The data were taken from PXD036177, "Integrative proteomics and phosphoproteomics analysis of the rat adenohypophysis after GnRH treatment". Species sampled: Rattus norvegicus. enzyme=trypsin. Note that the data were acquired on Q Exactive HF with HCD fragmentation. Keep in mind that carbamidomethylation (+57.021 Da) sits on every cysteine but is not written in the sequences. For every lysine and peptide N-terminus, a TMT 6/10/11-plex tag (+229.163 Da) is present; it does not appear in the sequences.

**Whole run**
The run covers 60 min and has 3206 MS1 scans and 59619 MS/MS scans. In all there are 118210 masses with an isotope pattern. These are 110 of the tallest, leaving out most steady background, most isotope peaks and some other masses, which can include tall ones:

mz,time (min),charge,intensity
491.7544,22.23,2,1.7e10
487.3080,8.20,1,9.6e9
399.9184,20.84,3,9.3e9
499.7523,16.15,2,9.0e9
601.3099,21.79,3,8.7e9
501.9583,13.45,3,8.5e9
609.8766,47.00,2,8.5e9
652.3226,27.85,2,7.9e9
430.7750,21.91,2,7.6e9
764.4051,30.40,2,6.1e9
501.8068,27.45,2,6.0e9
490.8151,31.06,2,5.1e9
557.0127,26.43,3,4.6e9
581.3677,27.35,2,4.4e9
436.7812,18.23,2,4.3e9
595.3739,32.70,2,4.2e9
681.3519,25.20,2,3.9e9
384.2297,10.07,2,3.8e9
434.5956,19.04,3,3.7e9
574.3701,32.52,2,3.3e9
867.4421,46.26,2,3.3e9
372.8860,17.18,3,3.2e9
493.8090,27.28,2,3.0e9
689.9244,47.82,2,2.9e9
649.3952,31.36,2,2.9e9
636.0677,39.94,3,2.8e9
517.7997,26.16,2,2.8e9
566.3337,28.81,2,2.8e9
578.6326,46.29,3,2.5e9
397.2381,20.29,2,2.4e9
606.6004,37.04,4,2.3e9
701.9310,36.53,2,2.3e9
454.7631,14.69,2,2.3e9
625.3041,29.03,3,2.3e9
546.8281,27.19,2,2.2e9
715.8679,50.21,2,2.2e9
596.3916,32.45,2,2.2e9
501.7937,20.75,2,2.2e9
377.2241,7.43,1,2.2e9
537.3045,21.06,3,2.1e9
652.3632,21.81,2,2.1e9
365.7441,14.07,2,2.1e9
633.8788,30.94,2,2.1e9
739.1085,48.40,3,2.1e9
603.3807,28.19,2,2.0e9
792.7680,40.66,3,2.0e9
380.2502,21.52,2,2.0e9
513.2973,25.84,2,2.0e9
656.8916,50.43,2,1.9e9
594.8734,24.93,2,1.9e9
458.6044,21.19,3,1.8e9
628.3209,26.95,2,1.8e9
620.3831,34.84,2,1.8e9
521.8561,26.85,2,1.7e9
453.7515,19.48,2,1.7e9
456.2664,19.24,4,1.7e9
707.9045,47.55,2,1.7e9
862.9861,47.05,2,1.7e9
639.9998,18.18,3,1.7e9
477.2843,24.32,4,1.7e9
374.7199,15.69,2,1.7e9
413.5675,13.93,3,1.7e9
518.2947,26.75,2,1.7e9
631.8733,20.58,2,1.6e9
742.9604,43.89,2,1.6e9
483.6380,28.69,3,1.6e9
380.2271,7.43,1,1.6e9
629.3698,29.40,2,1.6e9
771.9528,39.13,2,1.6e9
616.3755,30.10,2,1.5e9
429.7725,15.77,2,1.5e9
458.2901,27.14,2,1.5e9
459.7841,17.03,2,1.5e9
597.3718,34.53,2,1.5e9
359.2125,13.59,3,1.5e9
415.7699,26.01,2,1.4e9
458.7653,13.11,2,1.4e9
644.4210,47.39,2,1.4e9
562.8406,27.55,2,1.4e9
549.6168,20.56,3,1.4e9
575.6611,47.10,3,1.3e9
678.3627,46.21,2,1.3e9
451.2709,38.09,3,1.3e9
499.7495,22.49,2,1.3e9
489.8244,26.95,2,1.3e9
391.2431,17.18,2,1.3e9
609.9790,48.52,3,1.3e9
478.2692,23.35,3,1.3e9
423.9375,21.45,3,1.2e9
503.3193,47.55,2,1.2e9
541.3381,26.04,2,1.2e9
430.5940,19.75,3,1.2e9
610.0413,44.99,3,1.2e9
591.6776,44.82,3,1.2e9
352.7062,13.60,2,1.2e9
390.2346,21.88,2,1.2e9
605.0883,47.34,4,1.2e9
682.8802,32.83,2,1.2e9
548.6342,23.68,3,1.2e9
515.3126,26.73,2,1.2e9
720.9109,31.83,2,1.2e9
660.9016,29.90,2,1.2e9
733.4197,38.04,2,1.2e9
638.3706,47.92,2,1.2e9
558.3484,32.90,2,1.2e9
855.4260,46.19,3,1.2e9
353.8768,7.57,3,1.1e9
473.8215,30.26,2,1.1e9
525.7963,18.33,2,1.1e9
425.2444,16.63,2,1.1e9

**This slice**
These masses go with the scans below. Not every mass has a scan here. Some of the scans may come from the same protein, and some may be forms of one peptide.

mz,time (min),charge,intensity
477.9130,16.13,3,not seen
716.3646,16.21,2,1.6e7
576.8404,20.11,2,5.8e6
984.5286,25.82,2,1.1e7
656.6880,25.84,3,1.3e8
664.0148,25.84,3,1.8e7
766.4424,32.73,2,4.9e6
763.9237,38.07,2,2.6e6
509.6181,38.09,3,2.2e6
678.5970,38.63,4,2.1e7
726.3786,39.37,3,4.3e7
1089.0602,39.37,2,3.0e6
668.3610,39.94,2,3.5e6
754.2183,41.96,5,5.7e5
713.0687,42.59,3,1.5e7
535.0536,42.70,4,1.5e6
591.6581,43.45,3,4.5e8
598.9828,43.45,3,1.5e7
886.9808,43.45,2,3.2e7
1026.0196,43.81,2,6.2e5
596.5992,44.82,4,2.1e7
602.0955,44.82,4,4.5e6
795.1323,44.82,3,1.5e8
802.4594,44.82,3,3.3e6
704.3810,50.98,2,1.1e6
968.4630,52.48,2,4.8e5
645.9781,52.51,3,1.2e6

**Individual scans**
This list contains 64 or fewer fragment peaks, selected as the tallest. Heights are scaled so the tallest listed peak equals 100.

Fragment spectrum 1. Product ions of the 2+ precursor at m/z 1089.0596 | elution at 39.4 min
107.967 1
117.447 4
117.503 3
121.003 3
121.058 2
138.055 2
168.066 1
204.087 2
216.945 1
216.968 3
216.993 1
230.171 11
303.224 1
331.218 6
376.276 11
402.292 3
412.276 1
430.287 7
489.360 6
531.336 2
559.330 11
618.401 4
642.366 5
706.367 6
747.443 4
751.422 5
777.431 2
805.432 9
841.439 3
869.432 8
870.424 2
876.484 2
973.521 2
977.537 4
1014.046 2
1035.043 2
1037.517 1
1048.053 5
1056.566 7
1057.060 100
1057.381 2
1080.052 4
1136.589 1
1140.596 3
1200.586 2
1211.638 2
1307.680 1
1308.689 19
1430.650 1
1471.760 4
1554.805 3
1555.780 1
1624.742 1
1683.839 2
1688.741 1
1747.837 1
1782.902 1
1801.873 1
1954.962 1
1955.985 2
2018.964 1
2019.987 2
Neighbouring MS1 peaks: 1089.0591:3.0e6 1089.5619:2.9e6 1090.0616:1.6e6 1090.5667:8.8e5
Labelled peaks:
mz,ion
1057.060,p-CH4SO(2+)
1308.689,y9
376.276,y1
559.330,b3
230.171,intact tag
805.432,b5-CH4SO
869.432,b5
430.287,b2
706.367,b4
331.218,b1
489.360,y2
642.366,b4-CH4SO
1471.760,y10
1080.052,p-H2O(2+)
977.537,y6
747.443,y4
618.401,y3
1140.596,y7
402.292,a2
841.439,a5
531.336,a3
876.484,y5
1683.839,y12-CH4SO
1200.586,b8
1211.638,y8
973.521,b7-CH4SO
1037.517,b7
1688.741,b12
1747.837,y12
1136.589,b8-CH4SO
1801.873,b13
303.224,a1
1782.902,y13-CH4SO
412.276,b2-H2O
1430.650,b10
Matches: {"TVEM[Oxidation]YPAYTEEELK": 0.99}
From: Nucleobindin-1 (Nucb1, Q63083)

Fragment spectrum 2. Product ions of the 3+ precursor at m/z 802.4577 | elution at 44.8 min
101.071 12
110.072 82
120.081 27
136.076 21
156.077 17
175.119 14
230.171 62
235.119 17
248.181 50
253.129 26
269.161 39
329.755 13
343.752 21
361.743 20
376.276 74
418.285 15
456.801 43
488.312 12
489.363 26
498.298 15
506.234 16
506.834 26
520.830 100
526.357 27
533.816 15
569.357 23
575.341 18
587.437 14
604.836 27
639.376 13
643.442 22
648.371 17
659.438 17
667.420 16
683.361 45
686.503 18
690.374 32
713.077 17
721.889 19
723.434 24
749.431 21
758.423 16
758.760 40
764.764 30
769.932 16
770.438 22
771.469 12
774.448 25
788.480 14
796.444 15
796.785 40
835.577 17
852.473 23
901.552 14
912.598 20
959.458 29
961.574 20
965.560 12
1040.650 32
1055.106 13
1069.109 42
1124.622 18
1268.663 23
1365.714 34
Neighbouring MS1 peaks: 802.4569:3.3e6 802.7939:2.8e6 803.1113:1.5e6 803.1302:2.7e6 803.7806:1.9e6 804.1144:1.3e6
Labelled peaks:
mz,ion
520.830,b5(2+)
110.072,immonium H
230.171,intact tag
683.361,y12(2+)
456.801,b4(2+)
1069.109,b15(2+)
796.785,p-NH3(3+)
269.161,y2
1365.714,y12
1040.650,b5
959.458,y8
569.357,b6(2+)
1268.663,y11
343.752,b2(2+)
961.574,b13(2+)
912.598,b4
686.503,b2
667.420,b8(2+)
796.444,p-H2O(3+)
587.437,b1
101.071,immonium Q
Matches: {"KVPEQPPVLPQLDSQHL + a sodium ion in place of a proton (+21.982 Da) (site open)": 0.90}
From: Nucleobindin-1 (Nucb1, Q63083)

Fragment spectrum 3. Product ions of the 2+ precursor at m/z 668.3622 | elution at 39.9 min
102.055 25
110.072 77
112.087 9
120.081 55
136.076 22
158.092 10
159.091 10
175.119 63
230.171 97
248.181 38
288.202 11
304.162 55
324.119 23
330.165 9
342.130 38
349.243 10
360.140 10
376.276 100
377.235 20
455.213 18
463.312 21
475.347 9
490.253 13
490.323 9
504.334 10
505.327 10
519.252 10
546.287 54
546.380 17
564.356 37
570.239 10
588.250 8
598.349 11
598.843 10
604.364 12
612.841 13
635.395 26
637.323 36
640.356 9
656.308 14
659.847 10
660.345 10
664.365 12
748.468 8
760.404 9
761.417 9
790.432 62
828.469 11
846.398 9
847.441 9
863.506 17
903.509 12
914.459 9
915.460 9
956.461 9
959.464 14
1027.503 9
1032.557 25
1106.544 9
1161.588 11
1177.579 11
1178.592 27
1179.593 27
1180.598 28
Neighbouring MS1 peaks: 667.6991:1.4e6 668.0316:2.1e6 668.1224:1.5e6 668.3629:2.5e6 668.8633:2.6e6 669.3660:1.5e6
Labelled peaks:
mz,ion
230.171,intact tag
175.119,y1
790.432,b5
120.081,immonium F
304.162,y2
546.287,y4
1032.557,b7
102.055,immonium E
377.235,b1
959.464,y8
903.509,b6
604.364,b3
1161.588,b8
660.345,p-NH3(2+) 13C
659.847,p-NH3(2+)
158.092,y1-NH3
349.243,a1
112.087,immonium R-NH3
490.323,b2
846.398,y7
Matches: {"FLNADLEER": 0.99}
From: DOP1 leucine zipper like protein B (Dop1b, A0ABK0LFK5)

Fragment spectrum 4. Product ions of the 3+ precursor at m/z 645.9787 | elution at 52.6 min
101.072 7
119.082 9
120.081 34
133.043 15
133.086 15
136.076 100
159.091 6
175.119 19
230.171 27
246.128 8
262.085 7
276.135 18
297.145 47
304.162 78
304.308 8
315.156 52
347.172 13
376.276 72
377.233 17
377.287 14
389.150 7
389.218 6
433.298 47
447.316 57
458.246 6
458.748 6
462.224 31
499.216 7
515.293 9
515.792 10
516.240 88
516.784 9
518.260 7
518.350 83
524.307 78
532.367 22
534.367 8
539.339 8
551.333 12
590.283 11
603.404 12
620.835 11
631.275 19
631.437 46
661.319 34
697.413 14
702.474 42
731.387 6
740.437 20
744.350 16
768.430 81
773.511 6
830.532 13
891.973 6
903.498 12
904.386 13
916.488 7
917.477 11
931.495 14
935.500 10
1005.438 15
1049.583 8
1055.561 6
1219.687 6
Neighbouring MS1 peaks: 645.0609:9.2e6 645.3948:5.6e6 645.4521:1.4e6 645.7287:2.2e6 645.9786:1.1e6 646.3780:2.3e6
Labelled peaks:
mz,ion
136.076,immonium Y
516.240,y4
768.430,b4
524.307,b2
304.162,y2
120.081,immonium F
230.171,intact tag
740.437,a4
631.275,y5
175.119,y1
744.350,y6
133.043,immonium C(cam)
1005.438,y8
931.495,b5
904.386,y7
903.498,a5
499.216,y4-NH3
389.150,int. CLD
Matches: {"FFPFYTCLDPDER": 0.99}
From: DOP1 leucine zipper like protein B (Dop1b, A0ABK0LFK5)

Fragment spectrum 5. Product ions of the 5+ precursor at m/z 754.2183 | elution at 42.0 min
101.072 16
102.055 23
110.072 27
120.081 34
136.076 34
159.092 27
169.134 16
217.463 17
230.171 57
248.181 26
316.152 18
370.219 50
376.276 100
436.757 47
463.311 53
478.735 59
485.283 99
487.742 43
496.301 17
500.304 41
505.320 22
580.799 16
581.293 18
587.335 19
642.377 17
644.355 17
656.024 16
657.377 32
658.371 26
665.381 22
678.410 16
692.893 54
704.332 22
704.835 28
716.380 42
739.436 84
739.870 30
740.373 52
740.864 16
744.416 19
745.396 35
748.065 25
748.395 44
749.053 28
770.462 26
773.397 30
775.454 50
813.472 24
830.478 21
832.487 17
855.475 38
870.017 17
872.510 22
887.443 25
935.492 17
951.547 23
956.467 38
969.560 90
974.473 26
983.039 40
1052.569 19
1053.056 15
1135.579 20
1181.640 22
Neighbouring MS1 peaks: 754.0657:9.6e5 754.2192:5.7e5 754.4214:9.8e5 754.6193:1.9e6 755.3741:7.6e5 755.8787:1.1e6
Labelled peaks:
mz,ion
230.171,intact tag
692.893,y10(2+)
500.304,b3
983.039,y16(2+)
855.475,y13(2+)
110.072,immonium H
102.055,immonium E
665.381,b12-H2O(2+)
744.416,b14-H2O(2+)
832.487,b6-NH3
496.301,b8(2+)
101.072,immonium Q
Matches: {"AQAVHIAAPSATASTPVPSAPIDPQAQLEADKR": 0.50, "none of these": 0.50}
From: RCG58870, isoform CRA_b (Pknox2, A6KRM3), if the peptide is right

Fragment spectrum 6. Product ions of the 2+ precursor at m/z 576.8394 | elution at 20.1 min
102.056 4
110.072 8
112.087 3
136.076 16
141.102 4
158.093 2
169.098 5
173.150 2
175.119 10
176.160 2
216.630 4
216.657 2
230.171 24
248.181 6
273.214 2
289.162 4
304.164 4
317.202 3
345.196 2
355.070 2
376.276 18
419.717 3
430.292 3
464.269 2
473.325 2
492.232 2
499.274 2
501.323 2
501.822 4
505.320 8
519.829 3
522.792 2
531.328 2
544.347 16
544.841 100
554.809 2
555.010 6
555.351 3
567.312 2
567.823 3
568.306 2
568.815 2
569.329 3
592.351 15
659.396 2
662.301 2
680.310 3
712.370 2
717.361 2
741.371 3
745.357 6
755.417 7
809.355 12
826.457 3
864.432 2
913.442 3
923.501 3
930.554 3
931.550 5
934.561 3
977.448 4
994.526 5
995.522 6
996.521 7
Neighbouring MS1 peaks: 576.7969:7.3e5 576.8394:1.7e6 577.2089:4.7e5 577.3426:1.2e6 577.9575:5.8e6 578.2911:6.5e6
Labelled peaks: none
Matches: no peptide assigned

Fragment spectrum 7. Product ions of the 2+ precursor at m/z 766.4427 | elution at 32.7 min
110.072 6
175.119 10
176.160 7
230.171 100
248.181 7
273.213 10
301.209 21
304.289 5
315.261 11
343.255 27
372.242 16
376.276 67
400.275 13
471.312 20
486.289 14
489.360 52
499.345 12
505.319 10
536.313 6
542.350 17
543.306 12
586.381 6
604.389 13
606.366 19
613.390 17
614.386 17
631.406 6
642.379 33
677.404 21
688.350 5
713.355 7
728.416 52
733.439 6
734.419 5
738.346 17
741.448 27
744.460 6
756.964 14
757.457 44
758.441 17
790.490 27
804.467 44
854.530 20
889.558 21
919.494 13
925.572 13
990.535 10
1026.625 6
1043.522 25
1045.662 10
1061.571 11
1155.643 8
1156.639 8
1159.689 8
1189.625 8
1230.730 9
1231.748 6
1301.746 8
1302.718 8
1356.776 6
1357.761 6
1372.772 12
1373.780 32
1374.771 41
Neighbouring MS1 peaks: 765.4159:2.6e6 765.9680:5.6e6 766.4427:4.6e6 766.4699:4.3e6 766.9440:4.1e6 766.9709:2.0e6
Labelled peaks:
mz,ion
230.171,intact tag
376.276,y1
728.416,b5
489.360,y2
804.467,y5
343.255,b1
1043.522,b8
471.312,b2
542.350,b3
613.390,b4
919.494,y6
604.389,y3
1061.571,y8
315.261,a1
990.535,y7
1189.625,y9
586.381,y3-H2O
Matches: {"LQAAN[Deamidated]AEDIK": 0.99}
From: Nucleobindin-1 (Nucb1, Q63083)

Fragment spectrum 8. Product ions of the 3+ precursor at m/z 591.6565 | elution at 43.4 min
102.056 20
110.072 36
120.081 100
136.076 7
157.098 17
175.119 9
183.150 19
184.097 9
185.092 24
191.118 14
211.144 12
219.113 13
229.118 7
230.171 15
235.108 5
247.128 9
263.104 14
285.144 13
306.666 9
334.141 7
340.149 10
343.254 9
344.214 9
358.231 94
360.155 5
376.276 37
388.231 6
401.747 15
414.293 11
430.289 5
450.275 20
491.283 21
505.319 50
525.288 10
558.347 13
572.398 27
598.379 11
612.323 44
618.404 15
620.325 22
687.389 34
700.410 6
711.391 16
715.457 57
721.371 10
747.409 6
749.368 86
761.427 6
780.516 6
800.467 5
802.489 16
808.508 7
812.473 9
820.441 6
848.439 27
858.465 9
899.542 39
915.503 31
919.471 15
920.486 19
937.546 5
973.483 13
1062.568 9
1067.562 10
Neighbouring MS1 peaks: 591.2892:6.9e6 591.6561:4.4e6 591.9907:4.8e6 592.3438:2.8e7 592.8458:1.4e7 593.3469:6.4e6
Labelled peaks:
mz,ion
120.081,immonium F
612.323,y5
110.072,immonium H
687.389,b4
915.503,b6
102.056,immonium E
711.391,y6
230.171,intact tag
558.347,b3
973.483,y8
525.288,y4
175.119,y1
858.465,y7
1062.568,b7
306.666,y5(2+)
343.254,b1
388.231,y3
800.467,b5
430.289,b2
Matches: {"LSQELDFVSHNVR": 0.99}
From: Nucleobindin-1 (Nucb1, Q63083)

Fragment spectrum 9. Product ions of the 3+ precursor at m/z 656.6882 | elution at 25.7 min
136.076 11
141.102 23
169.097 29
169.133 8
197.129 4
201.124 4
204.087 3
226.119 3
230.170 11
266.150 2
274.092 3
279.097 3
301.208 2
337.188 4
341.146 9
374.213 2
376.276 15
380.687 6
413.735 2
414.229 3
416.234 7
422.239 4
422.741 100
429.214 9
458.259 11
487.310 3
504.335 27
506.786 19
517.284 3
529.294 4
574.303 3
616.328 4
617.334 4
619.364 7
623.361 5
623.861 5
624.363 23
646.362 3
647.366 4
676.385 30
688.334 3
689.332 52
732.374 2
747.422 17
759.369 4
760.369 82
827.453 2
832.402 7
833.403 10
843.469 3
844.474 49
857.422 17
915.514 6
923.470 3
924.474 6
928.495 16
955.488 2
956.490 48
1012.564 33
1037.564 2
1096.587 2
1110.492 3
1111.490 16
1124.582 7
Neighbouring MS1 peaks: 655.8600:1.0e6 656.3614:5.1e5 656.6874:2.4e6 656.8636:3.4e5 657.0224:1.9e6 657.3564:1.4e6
Labelled peaks:
mz,ion
422.741,y6(2+)
760.369,b6
689.332,b5
844.474,y6
956.490,b8
1012.564,y8
676.385,y4
169.097,int. AP
504.335,y2
141.102,int. AP-CO
506.786,y8(2+)
857.422,b7
747.422,y5
928.495,a8
376.276,y1
230.170,intact tag
458.259,y7(2+)
341.146,int. GDAP
169.133,int. PV-CO
619.364,y3
1124.582,b10
416.234,b2
915.514,y7
197.129,int. PV
337.188,int. PAPA
487.310,y2-NH3
226.119,int. PAG
574.303,b4
517.284,b3
414.229,y6-NH3(2+)
266.150,int. PAP
827.453,y6-NH3
1096.587,a10
413.735,y6-H2O(2+)
732.374,a6
374.213,y5(2+)
301.208,b1
Matches: {"ADTGDAPVPAPAGDQK": 0.99}
From: Nucleobindin-1 (Nucb1, Q63083)

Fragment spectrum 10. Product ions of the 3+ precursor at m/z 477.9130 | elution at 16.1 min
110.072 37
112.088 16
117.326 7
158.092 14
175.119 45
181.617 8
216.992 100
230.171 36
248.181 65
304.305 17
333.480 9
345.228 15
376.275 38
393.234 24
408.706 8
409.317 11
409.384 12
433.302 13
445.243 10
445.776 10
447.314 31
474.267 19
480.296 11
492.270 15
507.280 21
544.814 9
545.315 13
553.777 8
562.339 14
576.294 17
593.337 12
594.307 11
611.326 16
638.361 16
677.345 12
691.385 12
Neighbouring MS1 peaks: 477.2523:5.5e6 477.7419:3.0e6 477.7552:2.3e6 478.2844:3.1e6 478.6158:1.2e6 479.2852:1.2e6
Labelled peaks:
mz,ion
376.275,y1
230.171,intact tag
447.314,y2
393.234,b1
507.280,b2
576.294,b3-H2O
562.339,y3
545.315,y3-NH3
691.385,y4
677.345,b4-CH4SO
594.307,b3
Matches: {"YNSM[Oxidation]EDAK": 0.99}
From: protein disulfide-isomerase (Txndc5, A0ABK0M279)

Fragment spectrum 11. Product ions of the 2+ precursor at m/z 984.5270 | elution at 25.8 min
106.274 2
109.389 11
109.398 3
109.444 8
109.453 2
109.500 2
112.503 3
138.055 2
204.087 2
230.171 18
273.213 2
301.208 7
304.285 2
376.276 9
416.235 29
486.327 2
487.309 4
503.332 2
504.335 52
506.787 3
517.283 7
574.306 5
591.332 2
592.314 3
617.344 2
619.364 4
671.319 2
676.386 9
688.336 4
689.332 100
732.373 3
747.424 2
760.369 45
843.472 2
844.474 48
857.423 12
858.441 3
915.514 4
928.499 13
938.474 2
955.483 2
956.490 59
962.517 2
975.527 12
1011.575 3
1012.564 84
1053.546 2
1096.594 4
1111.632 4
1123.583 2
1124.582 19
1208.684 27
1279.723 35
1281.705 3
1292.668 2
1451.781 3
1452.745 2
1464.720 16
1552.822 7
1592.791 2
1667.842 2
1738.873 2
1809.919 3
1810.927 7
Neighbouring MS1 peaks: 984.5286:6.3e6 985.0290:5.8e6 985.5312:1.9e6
The same neutral mass as scan 9, at another charge and at about the same time. Recurring here: scan 9's y2, y3, y4, y5, y6, y7, y8 and y8(2+).
Labelled peaks:
mz,ion
689.332,b5
1012.564,y8
956.490,b8
504.335,y2
844.474,y6
760.369,b6
1279.723,y11
416.235,b2
1208.684,y10
1124.582,b10
230.171,intact tag
1464.720,b14
928.499,a8
975.527,p-H2O(2+)
857.423,b7
376.276,y1
676.386,y4
517.283,b3
1552.822,y14
301.208,b1
574.306,b4
915.514,y7
1111.632,y9
487.309,y2-NH3
619.364,y3
732.373,a6
1451.781,y13
506.787,y8(2+)
273.213,a1
1667.842,y15
1292.668,b12
486.327,y2-H2O
671.319,b5-H2O
747.424,y5
1053.546,b9
938.474,b8-H2O
1592.791,b15
Matches: {"ADTGDAPVPAPAGDQK": 0.99}
From: Nucleobindin-1 (Nucb1, Q63083)

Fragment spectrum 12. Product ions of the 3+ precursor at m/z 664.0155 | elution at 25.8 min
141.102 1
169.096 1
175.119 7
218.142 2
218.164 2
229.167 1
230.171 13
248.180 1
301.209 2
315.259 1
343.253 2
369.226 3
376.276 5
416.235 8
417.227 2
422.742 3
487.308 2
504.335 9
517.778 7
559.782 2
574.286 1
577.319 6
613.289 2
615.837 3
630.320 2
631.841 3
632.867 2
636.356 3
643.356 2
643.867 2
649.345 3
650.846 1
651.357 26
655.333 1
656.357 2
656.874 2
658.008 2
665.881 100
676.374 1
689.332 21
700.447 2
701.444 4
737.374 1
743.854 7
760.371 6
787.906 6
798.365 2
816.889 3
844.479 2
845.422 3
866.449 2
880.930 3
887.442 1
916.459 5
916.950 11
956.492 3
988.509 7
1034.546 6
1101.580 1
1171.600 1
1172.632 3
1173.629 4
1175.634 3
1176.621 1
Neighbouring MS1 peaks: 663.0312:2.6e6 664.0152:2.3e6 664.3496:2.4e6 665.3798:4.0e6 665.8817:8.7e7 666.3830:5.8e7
Labelled peaks: none
Matches: not identified

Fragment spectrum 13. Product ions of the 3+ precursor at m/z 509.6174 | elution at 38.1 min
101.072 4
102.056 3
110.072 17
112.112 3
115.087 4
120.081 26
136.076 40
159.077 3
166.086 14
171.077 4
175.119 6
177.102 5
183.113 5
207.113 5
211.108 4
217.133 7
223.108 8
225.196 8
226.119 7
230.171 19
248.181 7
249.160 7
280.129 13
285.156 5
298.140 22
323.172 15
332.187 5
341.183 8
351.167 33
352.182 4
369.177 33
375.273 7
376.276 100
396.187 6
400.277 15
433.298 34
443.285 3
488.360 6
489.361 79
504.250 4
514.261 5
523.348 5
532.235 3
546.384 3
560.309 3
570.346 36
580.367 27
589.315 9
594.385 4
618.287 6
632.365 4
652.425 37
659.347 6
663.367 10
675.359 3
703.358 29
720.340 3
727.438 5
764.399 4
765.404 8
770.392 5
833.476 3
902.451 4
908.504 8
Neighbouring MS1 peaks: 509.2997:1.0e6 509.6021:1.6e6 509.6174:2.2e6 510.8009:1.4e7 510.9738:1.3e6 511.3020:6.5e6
Labelled peaks:
mz,ion
376.276,y1
433.298,y2
703.358,b5
580.367,y3
120.081,immonium F
230.171,intact tag
589.315,b4
727.438,y4
675.359,a5
Matches: {"TSGNNPFFGK": 0.99}
From: DOP1 leucine zipper like protein B (Dop1b, A0ABK0LFK5)

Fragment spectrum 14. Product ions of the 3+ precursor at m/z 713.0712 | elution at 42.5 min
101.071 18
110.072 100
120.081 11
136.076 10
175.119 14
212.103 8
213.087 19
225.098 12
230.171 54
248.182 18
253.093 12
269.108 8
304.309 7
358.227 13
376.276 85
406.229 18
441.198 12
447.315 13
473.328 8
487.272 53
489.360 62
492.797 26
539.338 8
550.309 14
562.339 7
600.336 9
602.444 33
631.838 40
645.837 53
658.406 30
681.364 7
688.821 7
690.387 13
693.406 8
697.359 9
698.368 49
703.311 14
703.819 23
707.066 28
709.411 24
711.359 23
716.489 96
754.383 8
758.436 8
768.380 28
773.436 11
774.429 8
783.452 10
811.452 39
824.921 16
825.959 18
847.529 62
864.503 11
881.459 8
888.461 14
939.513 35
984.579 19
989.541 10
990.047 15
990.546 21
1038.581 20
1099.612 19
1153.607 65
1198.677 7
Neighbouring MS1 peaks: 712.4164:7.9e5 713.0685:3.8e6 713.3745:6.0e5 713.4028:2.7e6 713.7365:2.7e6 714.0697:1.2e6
Labelled peaks:
mz,ion
110.072,immonium H
716.489,y4
376.276,y1
1153.607,b8
847.529,y5
489.360,y2
230.171,intact tag
487.272,b2
645.837,b9(2+)
698.368,b4
811.452,b5
939.513,b6
602.444,y3
768.380,b11(2+)
707.066,p-H2O(3+)
492.797,y6(2+)
711.359,b10(2+)
1038.581,b7
1099.612,y7
984.579,y6
825.959,y12(2+)
101.071,immonium Q
824.921,b12(2+)
550.309,y7(2+)
358.227,b1
253.093,int. DH
225.098,int. DH-CO
212.103,int. PN
269.108,int. HM
881.459,b13(2+)
1198.677,y8
Matches: {"QEPNLQVDHMNLLK": 0.99}
From: Nucleobindin-1 (Nucb1, Q63083)

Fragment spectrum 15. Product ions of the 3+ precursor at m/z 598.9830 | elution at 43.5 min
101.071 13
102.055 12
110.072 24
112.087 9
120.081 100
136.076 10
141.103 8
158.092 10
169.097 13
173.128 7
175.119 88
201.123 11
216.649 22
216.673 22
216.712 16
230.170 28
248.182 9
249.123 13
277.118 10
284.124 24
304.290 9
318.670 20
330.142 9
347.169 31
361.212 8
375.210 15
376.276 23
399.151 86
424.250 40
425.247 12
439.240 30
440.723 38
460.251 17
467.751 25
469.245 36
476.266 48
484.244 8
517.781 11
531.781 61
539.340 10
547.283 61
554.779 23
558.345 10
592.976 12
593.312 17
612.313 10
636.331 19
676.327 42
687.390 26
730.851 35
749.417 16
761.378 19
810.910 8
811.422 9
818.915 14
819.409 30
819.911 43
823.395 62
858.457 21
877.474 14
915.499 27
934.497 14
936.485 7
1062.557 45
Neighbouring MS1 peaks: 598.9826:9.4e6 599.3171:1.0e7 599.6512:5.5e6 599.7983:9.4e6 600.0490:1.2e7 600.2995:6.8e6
Labelled peaks: none
Matches: unidentified

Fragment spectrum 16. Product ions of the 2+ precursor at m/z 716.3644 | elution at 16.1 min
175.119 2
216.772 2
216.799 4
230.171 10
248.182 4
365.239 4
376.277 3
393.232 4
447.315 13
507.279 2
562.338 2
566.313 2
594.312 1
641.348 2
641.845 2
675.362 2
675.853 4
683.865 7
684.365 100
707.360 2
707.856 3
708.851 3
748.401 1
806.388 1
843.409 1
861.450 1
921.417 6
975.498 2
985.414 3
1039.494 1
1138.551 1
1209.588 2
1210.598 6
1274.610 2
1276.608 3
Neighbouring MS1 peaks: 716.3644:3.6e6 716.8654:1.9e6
The same neutral mass as scan 10, at another charge and at about the same time. Recurring here: that scan's b1, b2, b3, y1, y2 and y3.
Labelled peaks:
mz,ion
684.365,p-CH4SO(2+)
447.315,y2
230.171,intact tag
921.417,b6-CH4SO
393.232,b1
365.239,a1
985.414,b6
376.277,y1
707.856,p-NH3(2+)
707.360,p-H2O(2+)
975.498,y7-CH4SO
507.279,b2
566.313,a3
562.338,y3
1039.494,y7
594.312,b3
806.388,b5-CH4SO
861.450,y6-CH4SO
Matches: {"YNSM[Oxidation]EDAK": 0.99}
From: protein disulfide-isomerase (Txndc5, A0ABK0M279)

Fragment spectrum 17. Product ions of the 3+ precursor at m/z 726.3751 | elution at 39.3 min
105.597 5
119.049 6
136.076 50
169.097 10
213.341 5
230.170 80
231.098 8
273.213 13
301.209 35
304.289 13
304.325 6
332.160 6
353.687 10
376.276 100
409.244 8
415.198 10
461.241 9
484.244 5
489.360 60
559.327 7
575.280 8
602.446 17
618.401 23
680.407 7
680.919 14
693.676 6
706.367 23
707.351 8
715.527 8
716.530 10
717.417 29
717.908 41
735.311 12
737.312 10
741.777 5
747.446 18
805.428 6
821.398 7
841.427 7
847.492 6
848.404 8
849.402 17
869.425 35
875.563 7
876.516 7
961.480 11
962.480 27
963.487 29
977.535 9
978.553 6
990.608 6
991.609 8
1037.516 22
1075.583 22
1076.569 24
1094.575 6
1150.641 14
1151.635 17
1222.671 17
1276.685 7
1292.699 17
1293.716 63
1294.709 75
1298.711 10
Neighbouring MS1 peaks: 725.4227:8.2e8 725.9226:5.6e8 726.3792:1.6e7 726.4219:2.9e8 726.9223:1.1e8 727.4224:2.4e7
The same neutral mass as scan 1, at another charge and at about the same time. Shared peaks include that scan's b4, b5, b7, y1, y2, y3, y4 and y6.
Labelled peaks:
mz,ion
376.276,y1
230.170,intact tag
489.360,y2
136.076,immonium Y
869.425,b5
706.367,b4
618.401,y3
1037.516,b7
747.446,y4
977.535,y6
559.327,b3
841.427,a5
332.160,int. YPA
805.428,b5-CH4SO
Matches: {"TVEM[Oxidation]YPAYTEEELK": 0.99}
From: Nucleobindin-1 (Nucb1, Q63083)
Probable co-eluting peptide: ACNCLLLK, charge 2, m/z 725.42; its peaks: b2 461.241, b3 575.280, y3 602.446, y4 715.527, b4 735.311, y5 875.563, b6 961.480

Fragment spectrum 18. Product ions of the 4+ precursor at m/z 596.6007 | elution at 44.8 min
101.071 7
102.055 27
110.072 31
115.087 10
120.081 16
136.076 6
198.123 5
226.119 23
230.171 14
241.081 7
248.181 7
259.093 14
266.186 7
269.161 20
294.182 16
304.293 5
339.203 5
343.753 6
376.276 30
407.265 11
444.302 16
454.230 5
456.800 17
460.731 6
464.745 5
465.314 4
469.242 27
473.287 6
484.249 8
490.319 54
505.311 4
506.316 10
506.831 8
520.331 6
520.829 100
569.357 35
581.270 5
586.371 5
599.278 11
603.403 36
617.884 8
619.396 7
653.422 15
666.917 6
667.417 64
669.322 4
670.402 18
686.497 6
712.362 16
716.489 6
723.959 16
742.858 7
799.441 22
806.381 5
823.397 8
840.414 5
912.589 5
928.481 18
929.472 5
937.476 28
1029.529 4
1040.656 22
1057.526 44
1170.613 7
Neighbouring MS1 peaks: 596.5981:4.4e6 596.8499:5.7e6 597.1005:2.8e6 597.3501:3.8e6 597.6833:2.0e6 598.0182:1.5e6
Compared with scan 2, the neutral mass is about 21.98 Da lighter. The peaks in common include that scan's b2(2+), b4, b4(2+), b5, b5(2+), b6(2+), b8(2+) and y2. Shifted by that mass: scan 2's y8 to 937.476.
Labelled peaks:
mz,ion
520.829,b5(2+)
667.417,b8(2+)
569.357,b6(2+)
110.072,immonium H
937.476,y8
469.242,y8(2+)
102.055,immonium E
226.119,int. QP
1040.656,b5
269.161,y2
456.800,b4(2+)
712.362,y6
723.959,b9(2+)
294.182,int. PPV
230.171,intact tag
407.265,int. PPVL
599.278,y5
484.249,y4
617.884,b7(2+)
823.397,y7-NH3
101.071,immonium Q
343.753,b2(2+)
686.497,b2
460.731,y8-NH3(2+)
454.230,int. VPEQ
198.123,int. QP-CO
339.203,int. LPQ
912.589,b4
581.270,y5-H2O
669.322,int. PQLDSQ
Matches: {"KVPEQPPVLPQLDSQHL": 0.99}
From: Nucleobindin-1 (Nucb1, Q63083)

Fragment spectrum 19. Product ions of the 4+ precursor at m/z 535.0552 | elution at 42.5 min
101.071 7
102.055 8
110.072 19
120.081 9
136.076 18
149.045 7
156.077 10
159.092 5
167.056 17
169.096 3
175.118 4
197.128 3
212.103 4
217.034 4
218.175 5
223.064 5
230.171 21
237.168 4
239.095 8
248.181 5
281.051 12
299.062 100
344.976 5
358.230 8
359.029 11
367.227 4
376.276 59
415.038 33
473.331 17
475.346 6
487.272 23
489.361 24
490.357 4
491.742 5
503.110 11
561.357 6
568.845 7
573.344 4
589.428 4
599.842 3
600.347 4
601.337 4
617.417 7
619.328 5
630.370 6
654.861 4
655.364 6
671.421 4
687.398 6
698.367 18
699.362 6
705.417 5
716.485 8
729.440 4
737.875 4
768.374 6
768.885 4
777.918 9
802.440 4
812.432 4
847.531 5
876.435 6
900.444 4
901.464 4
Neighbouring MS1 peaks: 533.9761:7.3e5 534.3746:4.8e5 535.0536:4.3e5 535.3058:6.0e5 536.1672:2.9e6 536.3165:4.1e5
The same neutral mass as scan 14, in a different charge state and at about the same time. Recurring here: that scan's b1, b2, b4, b11(2+), y1, y2, y4 and y5.
Labelled peaks:
mz,ion
376.276,y1
489.361,y2
487.272,b2
230.171,intact tag
110.072,immonium H
698.367,b4
358.230,b1
716.485,y4
102.055,immonium E
101.071,immonium Q
768.374,b11(2+)
655.364,y9-NH3(2+)
847.531,y5
600.347,y8(2+) 13C
654.861,y9-H2O(2+)
599.842,y8(2+)
Matches: {"QEPNLQVDHMNLLK": 0.99}
From: Nucleobindin-1 (Nucb1, Q63083)

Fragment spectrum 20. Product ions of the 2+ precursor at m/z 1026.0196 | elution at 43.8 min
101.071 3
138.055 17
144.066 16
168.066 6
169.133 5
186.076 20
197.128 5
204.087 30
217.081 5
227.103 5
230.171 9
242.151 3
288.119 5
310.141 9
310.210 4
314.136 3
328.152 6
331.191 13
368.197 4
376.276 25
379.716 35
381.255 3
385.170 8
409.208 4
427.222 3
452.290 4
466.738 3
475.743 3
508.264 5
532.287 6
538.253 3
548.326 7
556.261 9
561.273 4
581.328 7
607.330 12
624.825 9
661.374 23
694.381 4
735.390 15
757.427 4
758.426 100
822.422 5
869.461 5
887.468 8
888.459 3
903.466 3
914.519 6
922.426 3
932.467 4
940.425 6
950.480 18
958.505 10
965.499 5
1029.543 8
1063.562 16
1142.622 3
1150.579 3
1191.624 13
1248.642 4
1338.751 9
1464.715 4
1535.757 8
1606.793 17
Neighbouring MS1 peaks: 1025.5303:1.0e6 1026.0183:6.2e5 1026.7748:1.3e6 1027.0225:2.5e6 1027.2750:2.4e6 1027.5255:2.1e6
Labelled peaks:
mz,ion
950.480,b6
1606.793,b13
1063.562,b7
735.390,b4
1191.624,b8
607.330,b3
230.171,intact tag
1535.757,b12
822.422,b5
508.264,b2
1248.642,b9
1464.715,b11
932.467,b6-H2O
427.222,y4-H2O
101.071,immonium Q
Matches: {"DYVQSQLQGSEAAPETV": 0.90}
From: protein disulfide-isomerase (Txndc5, A0ABK0M279)

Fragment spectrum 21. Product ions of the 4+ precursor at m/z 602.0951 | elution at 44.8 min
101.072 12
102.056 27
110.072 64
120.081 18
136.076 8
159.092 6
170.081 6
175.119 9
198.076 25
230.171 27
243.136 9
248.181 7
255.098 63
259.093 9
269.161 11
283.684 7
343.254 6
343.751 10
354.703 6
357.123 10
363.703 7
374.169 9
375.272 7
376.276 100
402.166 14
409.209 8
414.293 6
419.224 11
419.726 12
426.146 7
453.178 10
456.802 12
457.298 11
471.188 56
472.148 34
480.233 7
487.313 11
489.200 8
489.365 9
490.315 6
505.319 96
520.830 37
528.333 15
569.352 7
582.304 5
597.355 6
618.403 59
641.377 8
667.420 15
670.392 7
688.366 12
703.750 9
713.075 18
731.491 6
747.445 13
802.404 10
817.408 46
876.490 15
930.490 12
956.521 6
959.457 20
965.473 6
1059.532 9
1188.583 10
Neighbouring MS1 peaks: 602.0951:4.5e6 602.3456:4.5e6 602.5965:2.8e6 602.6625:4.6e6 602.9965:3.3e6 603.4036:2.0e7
Labelled peaks:
mz,ion
110.072,immonium H
520.830,b5(2+)
102.056,immonium E
230.171,intact tag
959.457,y8
667.420,b8(2+)
456.802,b4(2+)
101.072,immonium Q
269.161,y2
343.751,b2(2+)
480.233,y8(2+)
569.352,b6(2+)
Matches: {"KVPEQPPVLPQLDSQHL + a sodium ion in place of a proton (+21.982 Da) (site open)": 0.40, "none of these": 0.60}
From: Nucleobindin-1 (Nucb1, Q63083), if the peptide is right

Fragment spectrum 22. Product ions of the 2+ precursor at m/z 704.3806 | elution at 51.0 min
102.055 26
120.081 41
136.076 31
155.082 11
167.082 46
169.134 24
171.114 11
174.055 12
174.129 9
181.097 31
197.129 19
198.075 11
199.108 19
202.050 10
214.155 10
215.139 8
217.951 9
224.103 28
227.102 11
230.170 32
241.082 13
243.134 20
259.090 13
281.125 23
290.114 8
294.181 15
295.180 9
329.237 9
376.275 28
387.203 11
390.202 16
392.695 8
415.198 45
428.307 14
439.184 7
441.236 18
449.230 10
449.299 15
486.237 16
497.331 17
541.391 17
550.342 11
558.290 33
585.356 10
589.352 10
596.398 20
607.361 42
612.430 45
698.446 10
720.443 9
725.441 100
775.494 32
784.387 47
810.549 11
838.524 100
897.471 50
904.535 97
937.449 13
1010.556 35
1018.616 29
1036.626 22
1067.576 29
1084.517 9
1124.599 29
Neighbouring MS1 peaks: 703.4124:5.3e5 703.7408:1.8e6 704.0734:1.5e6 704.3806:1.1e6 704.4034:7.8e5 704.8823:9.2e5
Labelled peaks: none
Matches: unknown

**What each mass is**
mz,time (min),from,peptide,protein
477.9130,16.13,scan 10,YNSM[Oxidation]EDAK,Txndc5
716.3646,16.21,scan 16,YNSM[Oxidation]EDAK,Txndc5
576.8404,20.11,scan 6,unknown,-
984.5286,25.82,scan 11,ADTGDAPVPAPAGDQK,Nucb1
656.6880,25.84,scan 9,ADTGDAPVPAPAGDQK,Nucb1
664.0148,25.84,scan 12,unknown,-
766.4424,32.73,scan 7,LQAAN[Deamidated]AEDIK,Nucb1
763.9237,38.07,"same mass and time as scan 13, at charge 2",TSGNNPFFGK,Dop1b
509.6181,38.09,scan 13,TSGNNPFFGK,Dop1b
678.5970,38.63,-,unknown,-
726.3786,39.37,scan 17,TVEM[Oxidation]YPAYTEEELK,Nucb1
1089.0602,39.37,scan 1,TVEM[Oxidation]YPAYTEEELK,Nucb1
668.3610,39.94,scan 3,FLNADLEER,Dop1b
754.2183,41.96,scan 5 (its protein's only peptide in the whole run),AQAVHIAAPSATASTPVPSAPIDPQAQLEADKR (uncertain),"Pknox2, if the peptide is right (rests on one peptide)"
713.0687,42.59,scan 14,QEPNLQVDHMNLLK,Nucb1
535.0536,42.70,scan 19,QEPNLQVDHMNLLK,Nucb1
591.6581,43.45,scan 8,LSQELDFVSHNVR,Nucb1
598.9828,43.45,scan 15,unknown,-
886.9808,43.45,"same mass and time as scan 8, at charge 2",LSQELDFVSHNVR,Nucb1
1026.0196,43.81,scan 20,DYVQSQLQGSEAAPETV,Txndc5
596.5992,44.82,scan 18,KVPEQPPVLPQLDSQHL,Nucb1
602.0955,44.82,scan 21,"KVPEQPPVLPQLDSQHL and a sodium ion in place of a proton (+21.982 Da), position not fixed by the fragments (only a guess)","Nucb1, if the peptide is right"
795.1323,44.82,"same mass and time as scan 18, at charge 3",KVPEQPPVLPQLDSQHL,Nucb1
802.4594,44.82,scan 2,KVPEQPPVLPQLDSQHL with a sodium ion in place of a proton (+21.982 Da) (unlocalised),Nucb1
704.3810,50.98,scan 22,unknown,-
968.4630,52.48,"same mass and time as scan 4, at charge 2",FFPFYTCLDPDER,Dop1b
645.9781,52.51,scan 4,FFPFYTCLDPDER,Dop1b

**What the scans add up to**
- Scans 1, 2, 7, 8, 9, 11, 14, 17, 18 and 19: 6 peptides of Nucleobindin-1 (Nucb1, Q63083). These scans cover residues 71-80, 84-96, 122-135, 334-347, 420-435 and 443-459 of its 459 residues. Scan 21 may belong here too.
- Scans 3, 4 and 13: 3 peptides of DOP1 leucine zipper like protein B (Dop1b, A0ABK0LFK5). These scans cover residues 253-265, 348-356 and 837-846 of its 2306 residues.
- Scans 10, 16 and 20: 2 peptides of protein disulfide-isomerase (Txndc5, A0ABK0M279). These scans cover residues 107-114 and 289-305 of its 432 residues.